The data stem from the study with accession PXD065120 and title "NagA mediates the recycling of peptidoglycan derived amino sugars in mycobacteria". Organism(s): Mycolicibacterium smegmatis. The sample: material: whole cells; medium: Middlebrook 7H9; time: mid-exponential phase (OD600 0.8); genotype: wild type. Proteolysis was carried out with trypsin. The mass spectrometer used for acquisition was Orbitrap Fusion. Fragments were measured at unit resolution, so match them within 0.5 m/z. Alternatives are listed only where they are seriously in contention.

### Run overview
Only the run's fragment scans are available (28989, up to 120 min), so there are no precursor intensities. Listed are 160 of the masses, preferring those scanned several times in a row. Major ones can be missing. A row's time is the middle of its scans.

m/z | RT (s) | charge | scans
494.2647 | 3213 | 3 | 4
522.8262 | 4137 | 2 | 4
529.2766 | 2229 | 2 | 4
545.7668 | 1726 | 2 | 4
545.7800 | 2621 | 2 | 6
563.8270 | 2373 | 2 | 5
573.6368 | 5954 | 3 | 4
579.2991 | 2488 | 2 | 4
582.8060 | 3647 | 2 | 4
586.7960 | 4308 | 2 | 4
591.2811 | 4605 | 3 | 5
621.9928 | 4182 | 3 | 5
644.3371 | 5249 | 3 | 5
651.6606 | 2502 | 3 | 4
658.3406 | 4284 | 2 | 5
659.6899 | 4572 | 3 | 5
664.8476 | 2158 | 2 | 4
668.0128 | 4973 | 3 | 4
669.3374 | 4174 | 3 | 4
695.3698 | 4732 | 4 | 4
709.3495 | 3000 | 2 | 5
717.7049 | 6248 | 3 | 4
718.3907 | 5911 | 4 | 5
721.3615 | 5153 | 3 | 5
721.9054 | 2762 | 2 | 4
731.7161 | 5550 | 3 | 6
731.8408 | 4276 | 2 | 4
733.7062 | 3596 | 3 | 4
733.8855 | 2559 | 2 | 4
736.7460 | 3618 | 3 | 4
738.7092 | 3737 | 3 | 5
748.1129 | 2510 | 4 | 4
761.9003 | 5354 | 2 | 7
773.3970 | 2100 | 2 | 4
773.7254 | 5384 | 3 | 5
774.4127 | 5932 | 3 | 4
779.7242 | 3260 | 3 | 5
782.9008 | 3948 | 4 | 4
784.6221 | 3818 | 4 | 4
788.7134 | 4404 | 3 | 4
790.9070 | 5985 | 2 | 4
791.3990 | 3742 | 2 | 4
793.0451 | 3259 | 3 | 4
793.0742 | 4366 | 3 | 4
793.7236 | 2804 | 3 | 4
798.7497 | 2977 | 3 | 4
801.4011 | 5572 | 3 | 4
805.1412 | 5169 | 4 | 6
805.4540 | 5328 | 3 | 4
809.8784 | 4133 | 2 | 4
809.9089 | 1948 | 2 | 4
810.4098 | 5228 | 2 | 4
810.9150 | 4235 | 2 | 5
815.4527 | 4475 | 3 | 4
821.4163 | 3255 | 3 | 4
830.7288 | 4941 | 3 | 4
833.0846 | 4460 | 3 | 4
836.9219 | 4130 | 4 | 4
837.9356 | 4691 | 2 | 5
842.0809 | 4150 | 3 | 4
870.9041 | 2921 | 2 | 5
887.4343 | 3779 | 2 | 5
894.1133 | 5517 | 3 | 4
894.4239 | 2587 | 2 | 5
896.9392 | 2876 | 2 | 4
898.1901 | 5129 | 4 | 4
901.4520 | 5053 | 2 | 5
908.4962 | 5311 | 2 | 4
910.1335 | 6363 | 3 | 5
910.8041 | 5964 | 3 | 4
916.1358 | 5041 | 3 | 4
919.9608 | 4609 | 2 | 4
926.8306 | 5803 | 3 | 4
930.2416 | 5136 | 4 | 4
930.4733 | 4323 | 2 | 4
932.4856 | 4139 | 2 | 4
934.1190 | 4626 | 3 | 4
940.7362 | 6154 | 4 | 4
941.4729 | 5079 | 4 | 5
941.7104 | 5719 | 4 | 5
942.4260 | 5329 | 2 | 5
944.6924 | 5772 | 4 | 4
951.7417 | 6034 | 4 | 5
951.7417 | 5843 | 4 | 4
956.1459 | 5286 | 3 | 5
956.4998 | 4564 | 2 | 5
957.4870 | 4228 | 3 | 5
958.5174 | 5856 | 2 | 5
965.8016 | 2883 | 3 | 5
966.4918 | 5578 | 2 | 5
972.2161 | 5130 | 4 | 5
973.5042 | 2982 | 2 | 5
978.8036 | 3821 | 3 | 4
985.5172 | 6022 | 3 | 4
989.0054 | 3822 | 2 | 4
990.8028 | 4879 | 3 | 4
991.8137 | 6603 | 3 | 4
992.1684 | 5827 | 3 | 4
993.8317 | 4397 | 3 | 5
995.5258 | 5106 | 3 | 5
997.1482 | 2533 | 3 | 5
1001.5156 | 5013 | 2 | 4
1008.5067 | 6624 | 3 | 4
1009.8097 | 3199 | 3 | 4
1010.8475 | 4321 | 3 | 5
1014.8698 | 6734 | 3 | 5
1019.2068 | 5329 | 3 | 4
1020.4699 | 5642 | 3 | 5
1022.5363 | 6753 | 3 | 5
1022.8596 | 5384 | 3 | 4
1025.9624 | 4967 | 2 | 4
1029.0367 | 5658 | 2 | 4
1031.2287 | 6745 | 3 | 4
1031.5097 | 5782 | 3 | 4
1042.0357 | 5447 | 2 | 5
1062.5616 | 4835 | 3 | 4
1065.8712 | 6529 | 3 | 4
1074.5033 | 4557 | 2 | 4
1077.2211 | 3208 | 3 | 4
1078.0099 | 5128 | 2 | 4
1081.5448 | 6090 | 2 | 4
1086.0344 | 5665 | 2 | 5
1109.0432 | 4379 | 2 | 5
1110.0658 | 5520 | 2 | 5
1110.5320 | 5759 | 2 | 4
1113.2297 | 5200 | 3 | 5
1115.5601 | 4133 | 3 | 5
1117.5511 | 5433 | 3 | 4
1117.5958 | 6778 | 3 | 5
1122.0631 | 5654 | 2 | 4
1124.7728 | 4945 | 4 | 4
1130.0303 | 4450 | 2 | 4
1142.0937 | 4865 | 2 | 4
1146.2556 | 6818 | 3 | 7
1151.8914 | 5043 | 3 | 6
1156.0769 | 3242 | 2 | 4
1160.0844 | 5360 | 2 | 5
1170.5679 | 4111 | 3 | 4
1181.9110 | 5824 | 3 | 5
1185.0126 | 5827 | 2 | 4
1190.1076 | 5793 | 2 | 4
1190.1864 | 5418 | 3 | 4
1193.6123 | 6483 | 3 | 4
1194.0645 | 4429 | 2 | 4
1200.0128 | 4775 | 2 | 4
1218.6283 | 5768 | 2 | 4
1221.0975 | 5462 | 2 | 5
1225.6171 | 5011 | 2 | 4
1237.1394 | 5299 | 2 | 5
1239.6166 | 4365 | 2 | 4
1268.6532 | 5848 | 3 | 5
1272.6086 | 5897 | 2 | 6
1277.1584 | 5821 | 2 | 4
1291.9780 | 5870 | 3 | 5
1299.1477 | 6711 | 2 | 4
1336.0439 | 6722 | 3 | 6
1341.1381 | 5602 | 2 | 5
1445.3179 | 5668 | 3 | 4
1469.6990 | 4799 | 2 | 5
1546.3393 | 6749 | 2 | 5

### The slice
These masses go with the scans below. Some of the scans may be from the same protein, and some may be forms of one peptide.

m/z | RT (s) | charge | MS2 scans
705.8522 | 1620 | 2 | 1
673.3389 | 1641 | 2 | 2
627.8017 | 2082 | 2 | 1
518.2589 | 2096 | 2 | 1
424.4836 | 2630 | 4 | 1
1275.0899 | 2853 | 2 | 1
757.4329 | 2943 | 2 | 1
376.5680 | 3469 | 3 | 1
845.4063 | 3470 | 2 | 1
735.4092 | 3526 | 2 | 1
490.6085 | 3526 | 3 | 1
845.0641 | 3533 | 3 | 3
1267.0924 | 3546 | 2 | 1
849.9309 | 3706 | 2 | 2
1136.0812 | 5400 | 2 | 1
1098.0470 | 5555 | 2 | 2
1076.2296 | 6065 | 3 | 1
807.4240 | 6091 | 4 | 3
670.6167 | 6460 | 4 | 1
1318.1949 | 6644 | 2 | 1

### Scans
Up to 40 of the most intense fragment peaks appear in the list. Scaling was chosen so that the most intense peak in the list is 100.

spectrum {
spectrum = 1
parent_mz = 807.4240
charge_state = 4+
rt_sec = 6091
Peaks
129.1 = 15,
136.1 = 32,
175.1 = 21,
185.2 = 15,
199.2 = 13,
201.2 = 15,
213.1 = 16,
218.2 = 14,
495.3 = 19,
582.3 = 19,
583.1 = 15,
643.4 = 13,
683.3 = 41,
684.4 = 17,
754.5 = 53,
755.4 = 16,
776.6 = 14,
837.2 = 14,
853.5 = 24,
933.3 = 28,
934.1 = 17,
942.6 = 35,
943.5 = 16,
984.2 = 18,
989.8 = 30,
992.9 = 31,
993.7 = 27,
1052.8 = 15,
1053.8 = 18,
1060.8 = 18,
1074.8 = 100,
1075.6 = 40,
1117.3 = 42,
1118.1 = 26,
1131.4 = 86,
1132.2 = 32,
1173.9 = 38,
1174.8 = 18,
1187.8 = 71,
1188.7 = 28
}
Assigned peaks: y2 (218.2); y5 (495.3); y6 (582.3); y7 (683.3); y9 (853.5); b16 2+ (942.6); b17 2+ (992.9); b18 2+ (1074.8); b19 2+ (1131.4); b20 2+ (1187.8); y1-H2O (129.1); y2-NH3 (201.2); b17-H2O 2+ (984.2); y8 or b19 3+ (754.5); imm(Y) (136.1); y7 13C (684.4)
Peptide: FNEDDRLLSLNVVRPDTYLLVATSGGYAK
Certainty: 90%
Other candidates: nothing close
From: DNA gyrase subunit A (gyrA, P48354)

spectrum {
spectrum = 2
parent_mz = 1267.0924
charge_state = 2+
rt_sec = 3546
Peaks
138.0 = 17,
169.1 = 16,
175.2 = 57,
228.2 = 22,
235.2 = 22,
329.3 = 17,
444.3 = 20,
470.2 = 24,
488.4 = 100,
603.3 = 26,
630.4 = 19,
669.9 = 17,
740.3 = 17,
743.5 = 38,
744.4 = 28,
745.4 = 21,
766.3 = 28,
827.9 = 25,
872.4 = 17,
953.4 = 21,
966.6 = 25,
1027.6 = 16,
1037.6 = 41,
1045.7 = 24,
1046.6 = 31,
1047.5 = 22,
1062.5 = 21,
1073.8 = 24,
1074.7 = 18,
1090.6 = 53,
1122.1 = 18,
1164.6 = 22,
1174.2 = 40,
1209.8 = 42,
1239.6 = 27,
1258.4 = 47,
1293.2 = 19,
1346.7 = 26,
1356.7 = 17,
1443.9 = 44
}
Assigned peaks: y1 (175.2); y4 (488.4); y5 (603.3); y6 (766.3); y8 (966.6); y9 (1037.6); y11 (1209.8); y12 (1346.7); y13 (1443.9); y15 2+ (872.4); y21 2+ (1174.2); b9 (953.4); b10 (1090.6); b16 2+ (827.9); b2-H2O (169.1); b5-H2O (470.2); a10 (1062.5); precursor-H2O 2+ (1258.4)
Peptide: SVAETMGNYHPHGDASIYDTLVR
Certainty: 99%
Other candidates: nothing close
From: DNA gyrase subunit A (gyrA, P48354)

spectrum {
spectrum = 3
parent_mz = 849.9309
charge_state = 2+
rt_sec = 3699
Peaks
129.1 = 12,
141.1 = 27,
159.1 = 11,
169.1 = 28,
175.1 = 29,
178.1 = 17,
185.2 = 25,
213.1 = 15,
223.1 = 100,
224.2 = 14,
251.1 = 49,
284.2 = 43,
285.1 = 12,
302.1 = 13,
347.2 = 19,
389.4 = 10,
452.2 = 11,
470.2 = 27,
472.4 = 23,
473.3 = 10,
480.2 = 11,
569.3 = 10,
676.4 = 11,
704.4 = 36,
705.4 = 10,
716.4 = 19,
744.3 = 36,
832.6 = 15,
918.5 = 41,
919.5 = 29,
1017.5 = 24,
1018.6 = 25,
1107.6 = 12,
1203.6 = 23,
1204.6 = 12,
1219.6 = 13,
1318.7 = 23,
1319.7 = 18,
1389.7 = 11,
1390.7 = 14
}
Assigned peaks: y1 (175.1); y4 (472.4); y6 (716.4); y8 (918.5); y9 (1017.5); y11 (1203.6); y12 (1318.7); y13 (1389.7); y14 2+ (744.3); b2 (213.1); y5-H2O (569.3); a2 (185.2); y8 13C (919.5); y11 13C (1204.6); y12 13C (1319.7)
Peptide: IVPADGEVSDEDLIAR
Certainty: 99%
Other candidates: nothing close
From: DNA gyrase subunit A (gyrA, P48354)

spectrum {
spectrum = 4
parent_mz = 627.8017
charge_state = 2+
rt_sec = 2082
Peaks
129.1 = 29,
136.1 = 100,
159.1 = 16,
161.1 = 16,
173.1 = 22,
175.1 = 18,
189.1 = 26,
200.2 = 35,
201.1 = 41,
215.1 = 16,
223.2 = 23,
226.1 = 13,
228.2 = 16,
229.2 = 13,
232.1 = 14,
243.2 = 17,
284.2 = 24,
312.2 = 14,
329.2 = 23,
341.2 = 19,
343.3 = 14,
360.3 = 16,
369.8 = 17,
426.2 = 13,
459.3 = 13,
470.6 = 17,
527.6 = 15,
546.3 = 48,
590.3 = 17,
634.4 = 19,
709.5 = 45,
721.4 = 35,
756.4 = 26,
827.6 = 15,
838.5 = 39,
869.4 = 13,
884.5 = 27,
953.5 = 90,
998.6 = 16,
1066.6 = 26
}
Assigned peaks: y1 (175.1); y2 (232.1); y3 (360.3); y4 (459.3); y5 (546.3); y6 (709.5); y7 (838.5); y8 (953.5); y9 (1066.6); b2 (189.1); y2-NH3 (215.1); y3-NH3 (343.3); b3-H2O (284.2); a2 (161.1); imm(Y) (136.1)
Peptide: TSIDEYSVQGR
Certainty: 99%
Other candidates: nothing close
From: DNA gyrase subunit A (gyrA, P48354)

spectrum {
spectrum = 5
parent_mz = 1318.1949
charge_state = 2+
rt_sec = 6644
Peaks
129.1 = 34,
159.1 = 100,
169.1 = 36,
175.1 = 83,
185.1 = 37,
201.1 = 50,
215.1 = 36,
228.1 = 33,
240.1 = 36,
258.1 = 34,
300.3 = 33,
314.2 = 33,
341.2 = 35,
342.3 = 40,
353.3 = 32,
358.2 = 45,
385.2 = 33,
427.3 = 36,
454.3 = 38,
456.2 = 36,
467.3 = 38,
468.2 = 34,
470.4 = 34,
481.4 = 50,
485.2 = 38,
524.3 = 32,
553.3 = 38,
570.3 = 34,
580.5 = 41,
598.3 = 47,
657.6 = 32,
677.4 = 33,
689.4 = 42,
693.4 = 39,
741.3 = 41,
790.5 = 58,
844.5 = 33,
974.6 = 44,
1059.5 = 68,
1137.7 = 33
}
Assigned peaks: y1 (175.1); y7 (689.4); y8 (790.5); y10 (974.6); y11 (1137.7); b3 (258.1); b6 (485.2); b7 (598.3); b3-H2O (240.1); b6-H2O (467.3); b8-H2O (693.4)
Peptide: GSLVGALIVDDDTELYAITSTGGVIR
Certainty: 90%
Other candidates: nothing close
From: DNA gyrase subunit A (gyrA, P48354)

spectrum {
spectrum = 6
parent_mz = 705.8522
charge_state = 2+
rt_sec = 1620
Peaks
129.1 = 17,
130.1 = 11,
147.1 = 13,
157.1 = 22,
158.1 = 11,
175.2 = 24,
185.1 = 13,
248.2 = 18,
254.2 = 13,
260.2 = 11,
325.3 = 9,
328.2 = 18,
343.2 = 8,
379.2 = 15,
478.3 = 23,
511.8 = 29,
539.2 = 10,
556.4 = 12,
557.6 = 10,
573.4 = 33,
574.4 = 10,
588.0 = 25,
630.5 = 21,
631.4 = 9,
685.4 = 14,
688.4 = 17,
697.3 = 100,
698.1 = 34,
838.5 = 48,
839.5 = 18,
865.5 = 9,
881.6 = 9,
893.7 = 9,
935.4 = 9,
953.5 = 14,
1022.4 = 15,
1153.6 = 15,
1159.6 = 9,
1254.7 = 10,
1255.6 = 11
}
Against scan 4, the neutral mass is about 156.10 Da heavier. Shared peaks include that scan's y1, y7 and y8.
Assigned peaks: y1 (175.2); y7 (838.5); y8 (953.5); y10 (1153.6); y11 (1254.7); b5 (573.4); b7 (865.5); y1-H2O (157.1); b3-NH3 (328.2); b5-NH3 (556.4); b6-NH3 (685.4); a1 (129.1); b8-NH3 or y8-H2O (935.4); precursor-H2O 2+ (697.3); b5 13C (574.4); y7 13C (839.5)
Peptide: RTSIDEYSVQGR
Certainty: 99%
Other candidates: nothing close
From: DNA gyrase subunit A (gyrA, P48354)

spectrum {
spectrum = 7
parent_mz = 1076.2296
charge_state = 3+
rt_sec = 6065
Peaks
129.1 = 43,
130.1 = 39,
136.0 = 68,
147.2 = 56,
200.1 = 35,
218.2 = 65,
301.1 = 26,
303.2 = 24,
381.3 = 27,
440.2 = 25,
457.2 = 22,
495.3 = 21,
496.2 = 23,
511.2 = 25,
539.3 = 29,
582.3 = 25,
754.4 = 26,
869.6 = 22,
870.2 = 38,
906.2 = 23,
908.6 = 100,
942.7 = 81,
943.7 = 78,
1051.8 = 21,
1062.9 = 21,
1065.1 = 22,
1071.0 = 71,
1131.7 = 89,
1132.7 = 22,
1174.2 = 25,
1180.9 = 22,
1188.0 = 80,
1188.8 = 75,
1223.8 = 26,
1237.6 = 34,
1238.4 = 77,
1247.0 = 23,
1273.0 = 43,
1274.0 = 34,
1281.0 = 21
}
Same neutral mass as scan 1, at another charge and at about the same time. Recurring here: that scan's b16 2+, b20 2+, y2, y5 and y6.
Assigned peaks: y1 (147.2); y2 (218.2); y3 (381.3); y5 (495.3); y6 (582.3); y8 (754.4); y17 2+ (906.2); y24 3+ (869.6); b16 2+ (942.7); b20 2+ (1188.0); b21 2+ (1237.6); b22 2+ (1273.0); y1-H2O (129.1); y2-H2O (200.1); imm(Y) (136.0)
Peptide: FNEDDRLLSLNVVRPDTYLLVATSGGYAK
Certainty: 90%
Other candidates: nothing close
From: DNA gyrase subunit A (gyrA, P48354)

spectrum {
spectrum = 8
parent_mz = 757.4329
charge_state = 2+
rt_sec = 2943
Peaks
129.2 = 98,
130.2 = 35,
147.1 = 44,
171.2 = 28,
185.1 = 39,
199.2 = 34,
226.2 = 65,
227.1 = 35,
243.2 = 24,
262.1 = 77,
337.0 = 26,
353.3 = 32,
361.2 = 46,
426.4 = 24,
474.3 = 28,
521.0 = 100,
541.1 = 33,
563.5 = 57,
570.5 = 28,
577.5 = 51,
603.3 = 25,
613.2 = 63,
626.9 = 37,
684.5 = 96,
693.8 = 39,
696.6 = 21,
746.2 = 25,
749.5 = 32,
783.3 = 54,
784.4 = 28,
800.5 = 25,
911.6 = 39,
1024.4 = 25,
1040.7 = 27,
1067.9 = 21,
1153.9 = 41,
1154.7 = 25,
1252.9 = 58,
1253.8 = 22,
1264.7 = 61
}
Assigned peaks: y1 (147.1); y2 (262.1); y3 (361.2); y4 (474.3); y5 (603.3); b2 (171.2); b4 (426.4); b5 (541.1); b7 (783.3); b8 (911.6); b9 (1040.7); b9 2+ (521.0); b10 (1153.9); b10 2+ (577.5); b11 (1252.9); b11 2+ (626.9); b12 2+ (684.5); y1-H2O (129.2); b7 13C (784.4); b10 13C (1154.7); b11 13C (1253.8)
Peptide: GIVRDELKEIVDK
Certainty: 99%
Other candidates: nothing close
From: DNA gyrase subunit A (gyrA, P48354)

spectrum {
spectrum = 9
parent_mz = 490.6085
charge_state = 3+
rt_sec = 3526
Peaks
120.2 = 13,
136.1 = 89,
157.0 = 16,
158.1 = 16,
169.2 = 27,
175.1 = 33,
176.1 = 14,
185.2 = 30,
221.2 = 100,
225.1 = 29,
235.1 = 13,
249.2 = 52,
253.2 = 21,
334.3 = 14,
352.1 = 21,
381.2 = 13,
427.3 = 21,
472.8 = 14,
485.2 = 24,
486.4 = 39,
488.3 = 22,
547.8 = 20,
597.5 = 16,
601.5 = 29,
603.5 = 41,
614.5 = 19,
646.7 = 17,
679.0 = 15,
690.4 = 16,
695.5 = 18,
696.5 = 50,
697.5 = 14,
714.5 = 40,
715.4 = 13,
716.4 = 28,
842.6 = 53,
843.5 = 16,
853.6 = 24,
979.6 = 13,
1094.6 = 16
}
Assigned peaks: y1 (175.1); y4 (486.4); y5 (601.5); y6 (714.5); y7 (842.6); y8 (979.6); y9 (1094.6); y9 2+ (547.8); y10 2+ (597.5); y11 2+ (679.0); y1-NH3 (158.1); a2 (249.2); imm(Y) (136.1); y6 13C (715.4); y7 13C (843.5)
Peptide: LYVDHQLDVIVR
Certainty: 99%
Other candidates: nothing close
From: DNA gyrase subunit A (gyrA, P48354)

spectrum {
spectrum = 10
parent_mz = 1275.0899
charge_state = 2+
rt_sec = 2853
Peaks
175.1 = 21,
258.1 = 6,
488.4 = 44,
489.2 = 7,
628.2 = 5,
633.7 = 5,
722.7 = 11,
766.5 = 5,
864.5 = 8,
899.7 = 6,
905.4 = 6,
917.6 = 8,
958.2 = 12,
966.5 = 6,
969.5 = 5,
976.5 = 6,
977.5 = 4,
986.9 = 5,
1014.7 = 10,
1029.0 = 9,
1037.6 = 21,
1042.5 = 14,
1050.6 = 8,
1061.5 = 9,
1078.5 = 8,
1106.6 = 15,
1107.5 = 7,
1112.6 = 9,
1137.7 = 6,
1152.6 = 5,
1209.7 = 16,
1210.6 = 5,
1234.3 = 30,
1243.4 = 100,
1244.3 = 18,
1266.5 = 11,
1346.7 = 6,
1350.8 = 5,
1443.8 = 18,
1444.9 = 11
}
Against scan 2, this peptide measures about 15.99 Da heavier. Recurring here: that scan's y1, y4, y6, y8, y9, y11, y12 and y13. Moved by the same mass: scan 2's b9 to 969.5, b10 to 1106.6.
Assigned peaks: y1 (175.1); y4 (488.4); y6 (766.5); y8 (966.5); y9 (1037.6); y10 (1152.6); y11 (1209.7); y12 (1346.7); y13 (1443.8); y13 2+ (722.7); y17 2+ (958.2); b3 (258.1); b9 (969.5); b10 (1106.6); y20-H2O 2+ (1137.7); a10 (1078.5); y4 13C (489.2); b10 13C (1107.5); y11 13C (1210.6); y13 13C (1444.9)
Peptide: SVAETM(ox)GNYHPHGDASIYDTLVR
Certainty: 99%
Other candidates: nothing close
From: DNA gyrase subunit A (gyrA, P48354)

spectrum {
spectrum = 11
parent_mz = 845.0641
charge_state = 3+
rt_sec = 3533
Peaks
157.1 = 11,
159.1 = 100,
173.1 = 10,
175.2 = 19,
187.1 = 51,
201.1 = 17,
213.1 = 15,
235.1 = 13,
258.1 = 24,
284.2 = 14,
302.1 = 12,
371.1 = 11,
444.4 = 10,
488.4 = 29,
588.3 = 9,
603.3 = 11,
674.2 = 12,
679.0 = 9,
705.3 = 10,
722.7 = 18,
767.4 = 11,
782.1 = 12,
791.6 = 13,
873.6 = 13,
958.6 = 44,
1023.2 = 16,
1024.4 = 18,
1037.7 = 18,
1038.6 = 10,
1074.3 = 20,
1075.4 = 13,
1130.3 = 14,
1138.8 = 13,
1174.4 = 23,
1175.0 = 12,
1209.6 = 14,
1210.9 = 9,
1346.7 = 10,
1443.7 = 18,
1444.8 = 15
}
The same neutral mass as scan 2, at another charge and at about the same time. Recurring here: scan 2's y1, y4, y5, y9, y11, y12, y13 and y21 2+.
Assigned peaks: y1 (175.2); y4 (488.4); y5 (603.3); y5 2+ (302.1); y9 (1037.7); y11 (1209.6); y12 (1346.7); y12 2+ (674.2); y13 (1443.7); y13 2+ (722.7); y20 2+ (1138.8); y21 2+ (1174.4); b2 (187.1); b3 (258.1); y1-H2O (157.1); y14-H2O 2+ (782.1); a2 (159.1); y19 2+ or b20 2+ (1074.3); y9 13C (1038.6); y13 13C (1444.8)
Peptide: SVAETMGNYHPHGDASIYDTLVR
Certainty: 99%
Other candidates: nothing close
From: DNA gyrase subunit A (gyrA, P48354)

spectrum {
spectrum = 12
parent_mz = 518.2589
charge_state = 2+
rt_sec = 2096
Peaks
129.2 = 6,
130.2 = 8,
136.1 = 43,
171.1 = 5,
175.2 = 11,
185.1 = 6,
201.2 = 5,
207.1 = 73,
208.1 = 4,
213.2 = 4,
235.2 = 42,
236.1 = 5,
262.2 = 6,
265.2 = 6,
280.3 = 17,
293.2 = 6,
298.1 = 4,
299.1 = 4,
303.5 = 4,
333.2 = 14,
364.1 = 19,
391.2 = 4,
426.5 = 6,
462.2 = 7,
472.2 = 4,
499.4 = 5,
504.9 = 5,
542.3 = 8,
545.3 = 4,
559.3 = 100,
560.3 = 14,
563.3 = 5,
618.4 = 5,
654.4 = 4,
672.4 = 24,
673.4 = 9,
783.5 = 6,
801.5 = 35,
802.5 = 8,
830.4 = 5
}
Assigned peaks: y1 (175.2); y2 (262.2); y3 (333.2); y4 (462.2); y5 (559.3); y5 2+ (280.3); y6 (672.4); y7 (801.5); b2 (235.2); b3 (364.1); y5-NH3 (542.3); y6-H2O (654.4); y7-H2O (783.5); a2 (207.1); imm(Y) (136.1); y5 13C (560.3); y6 13C (673.4); y7 13C (802.5)
Peptide: AYELPEASR
Certainty: 99%
Other candidates: nothing close
From: DNA gyrase subunit A (gyrA, P48354)

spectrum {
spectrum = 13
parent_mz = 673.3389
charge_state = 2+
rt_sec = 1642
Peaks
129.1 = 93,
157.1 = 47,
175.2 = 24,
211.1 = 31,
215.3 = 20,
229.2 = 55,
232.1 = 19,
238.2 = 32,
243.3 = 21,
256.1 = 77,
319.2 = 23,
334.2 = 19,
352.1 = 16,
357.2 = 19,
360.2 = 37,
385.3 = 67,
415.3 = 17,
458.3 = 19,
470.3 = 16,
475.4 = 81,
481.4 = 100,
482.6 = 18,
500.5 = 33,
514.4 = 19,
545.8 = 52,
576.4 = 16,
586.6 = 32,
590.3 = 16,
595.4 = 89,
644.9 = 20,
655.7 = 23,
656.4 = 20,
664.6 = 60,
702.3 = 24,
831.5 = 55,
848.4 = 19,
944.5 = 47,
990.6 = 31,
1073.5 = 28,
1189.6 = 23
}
Assigned peaks: y1 (175.2); y2 (232.1); y4 (475.4); y5 (590.3); y6 2+ (360.2); y7 (848.4); y8 2+ (481.4); y9 2+ (545.8); y10 (1189.6); y10 2+ (595.4); y11 2+ (644.9); b2 (157.1); b3 (256.1); b4 (385.3); y4-NH3 (458.3); y6-NH3 (702.3); y8-NH3 (944.5); y9-NH3 (1073.5); b3-H2O (238.2); a2 (129.1); a4 (357.2); a5 (470.3); b11 2+ or y10-H2O 2+ (586.6); precursor-H2O 2+ (664.6)
Peptide: GVVEIEEDSRGR
Certainty: 99%
Other candidates: nothing close
From: DNA gyrase subunit A (gyrA, P48354)

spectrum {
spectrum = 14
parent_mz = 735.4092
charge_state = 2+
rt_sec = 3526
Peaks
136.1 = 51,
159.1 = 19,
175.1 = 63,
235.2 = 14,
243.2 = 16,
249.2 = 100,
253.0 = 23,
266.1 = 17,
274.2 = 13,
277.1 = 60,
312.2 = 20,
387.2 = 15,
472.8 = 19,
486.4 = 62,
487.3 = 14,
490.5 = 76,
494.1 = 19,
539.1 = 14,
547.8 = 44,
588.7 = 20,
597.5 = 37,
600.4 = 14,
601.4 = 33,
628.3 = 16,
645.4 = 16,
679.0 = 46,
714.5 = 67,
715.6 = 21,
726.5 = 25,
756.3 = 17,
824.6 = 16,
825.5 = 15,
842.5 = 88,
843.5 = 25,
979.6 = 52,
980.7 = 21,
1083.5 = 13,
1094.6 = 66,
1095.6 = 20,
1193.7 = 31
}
The same neutral mass as scan 9, at another charge and at about the same time. Recurring here: scan 9's y5, y6, y7, y8, y9, y9 2+, y10 2+ and y11 2+.
Assigned peaks: y1 (175.1); y2 (274.2); y3 (387.2); y4 (486.4); y5 (601.4); y6 (714.5); y7 (842.5); y8 (979.6); y8 2+ (490.5); y9 (1094.6); y9 2+ (547.8); y10 (1193.7); y10 2+ (597.5); y11 2+ (679.0); b2 (277.1); b5 (628.3); b6 (756.3); b9 (1083.5); y7-H2O (824.6); a2 (249.2); a5 (600.4); precursor-H2O 2+ (726.5); imm(Y) (136.1); y4 13C (487.3); y6 13C (715.6); y7 13C (843.5); y8 13C (980.7); y9 13C (1095.6)
Peptide: LYVDHQLDVIVR
Certainty: 99%
Other candidates: nothing close
From: DNA gyrase subunit A (gyrA, P48354)

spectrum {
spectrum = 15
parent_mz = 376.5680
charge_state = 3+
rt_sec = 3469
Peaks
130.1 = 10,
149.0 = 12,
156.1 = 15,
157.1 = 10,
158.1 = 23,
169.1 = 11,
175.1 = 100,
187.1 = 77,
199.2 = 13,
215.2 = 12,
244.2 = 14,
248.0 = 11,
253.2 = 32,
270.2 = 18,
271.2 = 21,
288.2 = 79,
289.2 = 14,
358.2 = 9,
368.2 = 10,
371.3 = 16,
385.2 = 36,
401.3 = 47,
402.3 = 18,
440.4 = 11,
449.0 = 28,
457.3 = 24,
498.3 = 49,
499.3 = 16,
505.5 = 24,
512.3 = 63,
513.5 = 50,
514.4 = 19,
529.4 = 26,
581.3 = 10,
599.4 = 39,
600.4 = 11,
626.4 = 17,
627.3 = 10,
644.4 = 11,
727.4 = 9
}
Assigned peaks: y1 (175.1); y2 (288.2); y3 (401.3); y4 (529.4); y5 (644.4); y7 2+ (457.3); b2 (215.2); b3 (371.3); b5 (599.4); b6 (727.4); y1-NH3 (158.1); y2-H2O (270.2); y2-NH3 (271.2); y5-H2O (626.4); b5-H2O (581.3); a2 (187.1); y3 13C (402.3); b5 13C (600.4)
Peptide: TLRLDQLIR
Certainty: 99%
Other candidates: nothing close
From: DNA gyrase subunit A (gyrA, P48354)

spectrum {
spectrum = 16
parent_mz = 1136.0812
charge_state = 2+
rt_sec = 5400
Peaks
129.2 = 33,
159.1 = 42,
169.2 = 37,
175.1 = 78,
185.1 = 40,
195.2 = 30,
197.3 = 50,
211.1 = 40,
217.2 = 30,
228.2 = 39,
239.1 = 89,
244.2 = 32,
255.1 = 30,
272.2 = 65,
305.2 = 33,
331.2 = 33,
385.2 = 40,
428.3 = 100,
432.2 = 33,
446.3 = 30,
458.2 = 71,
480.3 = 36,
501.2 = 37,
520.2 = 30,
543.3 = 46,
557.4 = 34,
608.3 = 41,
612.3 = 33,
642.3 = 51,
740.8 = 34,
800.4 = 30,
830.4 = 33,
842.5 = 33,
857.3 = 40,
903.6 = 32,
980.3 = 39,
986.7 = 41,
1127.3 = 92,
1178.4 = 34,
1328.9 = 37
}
Assigned peaks: y1 (175.1); y2 (272.2); y4 (428.3); y5 (543.3); y6 (642.3); y8 (842.5); y13 (1328.9); b2 (239.1); b4 (480.3); b5 (608.3); y2-NH3 (255.1); a2 (211.1); precursor-H2O 2+ (1127.3)
Peptide: HTQLQTSFGANMLSIVDGVPR
Certainty: 99%
Other candidates: nothing close
From: DNA gyrase subunit A (gyrA, P48354)

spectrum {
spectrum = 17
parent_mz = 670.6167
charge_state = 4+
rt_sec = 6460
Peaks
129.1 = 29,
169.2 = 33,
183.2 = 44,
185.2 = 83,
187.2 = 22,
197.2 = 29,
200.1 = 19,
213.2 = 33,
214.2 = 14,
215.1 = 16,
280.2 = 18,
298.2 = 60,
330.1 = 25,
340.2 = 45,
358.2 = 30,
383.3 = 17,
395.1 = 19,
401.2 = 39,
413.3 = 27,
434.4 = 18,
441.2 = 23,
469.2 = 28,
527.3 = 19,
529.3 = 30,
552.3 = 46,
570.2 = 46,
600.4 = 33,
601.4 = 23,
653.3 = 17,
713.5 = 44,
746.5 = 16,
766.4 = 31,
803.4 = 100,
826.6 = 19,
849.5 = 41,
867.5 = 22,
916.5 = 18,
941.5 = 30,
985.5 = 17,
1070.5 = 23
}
Assigned peaks: y3 (401.2); y4 (529.3); y5 (600.4); y6 (713.5); y7 (826.6); y8 (941.5); y9 (1070.5); y20 3+ (746.5); b2 (213.2); a2 (185.2)
Peptide: IVDDLAKIEAEIADLEDILAKPER
Certainty: 90%
Other candidates: nothing close
From: DNA gyrase subunit A (gyrA, P48354)

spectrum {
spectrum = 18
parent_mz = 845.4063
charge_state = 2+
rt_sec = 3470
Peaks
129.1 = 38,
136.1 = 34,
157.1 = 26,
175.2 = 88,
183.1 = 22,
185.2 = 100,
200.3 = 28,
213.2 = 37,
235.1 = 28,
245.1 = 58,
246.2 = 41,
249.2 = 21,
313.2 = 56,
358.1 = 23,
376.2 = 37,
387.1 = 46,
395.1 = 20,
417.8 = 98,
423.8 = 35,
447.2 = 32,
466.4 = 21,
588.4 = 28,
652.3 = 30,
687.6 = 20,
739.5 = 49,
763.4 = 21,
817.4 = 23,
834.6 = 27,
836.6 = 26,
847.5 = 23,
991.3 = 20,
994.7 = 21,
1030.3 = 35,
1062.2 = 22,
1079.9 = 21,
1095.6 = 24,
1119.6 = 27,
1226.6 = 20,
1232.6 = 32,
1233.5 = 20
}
Assigned peaks: y1 (175.2); y3 (387.1); y7 2+ (417.8); y12 2+ (739.5); b2 (213.2); b3 (376.2); b4 (447.2); b11 2+ (652.3); y1-H2O (157.1); y7-NH3 (817.4); y8-H2O 2+ (466.4); y10-NH3 (1226.6); b3-H2O (358.1); a2 (185.2); a10 (1119.6); precursor-H2O 2+ (836.6); imm(Y) (136.1)
Peptide: VLYAMYDSGFRPDR
Certainty: 90%
Other candidates: nothing close
From: DNA gyrase subunit A (gyrA, P48354)

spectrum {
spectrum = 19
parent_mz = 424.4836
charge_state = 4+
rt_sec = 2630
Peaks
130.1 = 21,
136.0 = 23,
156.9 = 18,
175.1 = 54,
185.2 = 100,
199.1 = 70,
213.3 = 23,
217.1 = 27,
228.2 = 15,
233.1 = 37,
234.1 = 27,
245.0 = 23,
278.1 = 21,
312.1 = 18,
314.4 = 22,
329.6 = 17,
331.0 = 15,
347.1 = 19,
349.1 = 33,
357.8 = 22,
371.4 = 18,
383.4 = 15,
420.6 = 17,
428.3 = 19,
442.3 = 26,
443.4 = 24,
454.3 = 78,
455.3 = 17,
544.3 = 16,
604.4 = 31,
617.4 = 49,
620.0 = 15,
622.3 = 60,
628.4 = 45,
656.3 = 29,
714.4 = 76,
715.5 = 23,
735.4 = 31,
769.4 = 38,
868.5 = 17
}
Assigned peaks: y1 (175.1); y2 (312.1); y3 (383.4); y4 (454.3); y5 (617.4); y6 (714.4); y6 2+ (357.8); b2 (213.3); b9 (868.5); a2 (185.2); imm(Y) (136.0); y4 13C (455.3); y6 13C (715.5)
Peptide: VILSHGGGFLPYAAHR
Certainty: 99%
Other candidates: nothing close
From: Amidohydrolase 2 (MSMEG_4043, A0QZJ1)

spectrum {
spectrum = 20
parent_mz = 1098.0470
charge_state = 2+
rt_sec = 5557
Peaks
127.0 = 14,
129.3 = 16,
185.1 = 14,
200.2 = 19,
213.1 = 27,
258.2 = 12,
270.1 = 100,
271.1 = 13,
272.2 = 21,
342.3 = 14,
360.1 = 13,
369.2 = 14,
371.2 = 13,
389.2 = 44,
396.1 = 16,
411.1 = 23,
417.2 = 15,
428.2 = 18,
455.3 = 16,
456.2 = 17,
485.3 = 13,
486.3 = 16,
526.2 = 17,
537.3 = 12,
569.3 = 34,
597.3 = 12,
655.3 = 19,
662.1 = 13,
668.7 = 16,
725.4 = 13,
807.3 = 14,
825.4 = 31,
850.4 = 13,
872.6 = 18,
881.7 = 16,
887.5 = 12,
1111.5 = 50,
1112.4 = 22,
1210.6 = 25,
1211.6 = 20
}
Assigned peaks: y3 (411.1); y4 (526.2); y5 (655.3); y7 (825.4); y10 (1111.5); y11 (1210.6); b3 (270.1); b4 (417.2); y7-H2O (807.3); b6-H2O (597.3); a2 (127.0); a4 (389.2); a5 (486.3); y10 13C (1112.4); y11 13C (1211.6)
Peptide: GPDFPTSGLIVGTQGIEDTYK
Certainty: 90%
Other candidates: nothing close
From: DNA gyrase subunit A (gyrA, P48354)

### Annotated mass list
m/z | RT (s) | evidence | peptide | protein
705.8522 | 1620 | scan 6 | RTSIDEYSVQGR | gyrA
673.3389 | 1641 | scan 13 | GVVEIEEDSRGR | gyrA
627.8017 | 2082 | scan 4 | TSIDEYSVQGR | gyrA
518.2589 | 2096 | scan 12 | AYELPEASR | gyrA
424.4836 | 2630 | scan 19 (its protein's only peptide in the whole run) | VILSHGGGFLPYAAHR | Amidohydrolase 2 (A0QZJ1) (rests on one peptide)
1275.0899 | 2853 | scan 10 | SVAETM(ox)GNYHPHGDASIYDTLVR | gyrA
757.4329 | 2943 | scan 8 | GIVRDELKEIVDK | gyrA
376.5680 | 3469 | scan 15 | TLRLDQLIR | gyrA
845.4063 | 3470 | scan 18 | VLYAMYDSGFRPDR | gyrA
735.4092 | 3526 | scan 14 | LYVDHQLDVIVR | gyrA
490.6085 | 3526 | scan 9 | LYVDHQLDVIVR | gyrA
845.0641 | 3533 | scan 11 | SVAETMGNYHPHGDASIYDTLVR | gyrA
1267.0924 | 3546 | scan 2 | SVAETMGNYHPHGDASIYDTLVR | gyrA
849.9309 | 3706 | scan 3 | IVPADGEVSDEDLIAR | gyrA
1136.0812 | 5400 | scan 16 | HTQLQTSFGANMLSIVDGVPR | gyrA
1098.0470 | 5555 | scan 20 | GPDFPTSGLIVGTQGIEDTYK | gyrA
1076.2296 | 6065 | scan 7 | FNEDDRLLSLNVVRPDTYLLVATSGGYAK | gyrA
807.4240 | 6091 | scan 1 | FNEDDRLLSLNVVRPDTYLLVATSGGYAK | gyrA
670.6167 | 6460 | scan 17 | IVDDLAKIEAEIADLEDILAKPER | gyrA
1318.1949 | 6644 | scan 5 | GSLVGALIVDDDTELYAITSTGGVIR | gyrA

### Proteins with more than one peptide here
- Scans 1, 2, 3, 4, 5, 6, 7, 8, 9, 10, 11, 12, 13, 14, 15, 16, 17, 18 and 20: 15 peptides of DNA gyrase subunit A (gyrA, P48354). These scans cover residues 56-69, 77-99, 226-246, 256-267, 335-376, 452-475, 478-490, 499-514, 582-590, 706-746 and 761-786 of its 842 residues.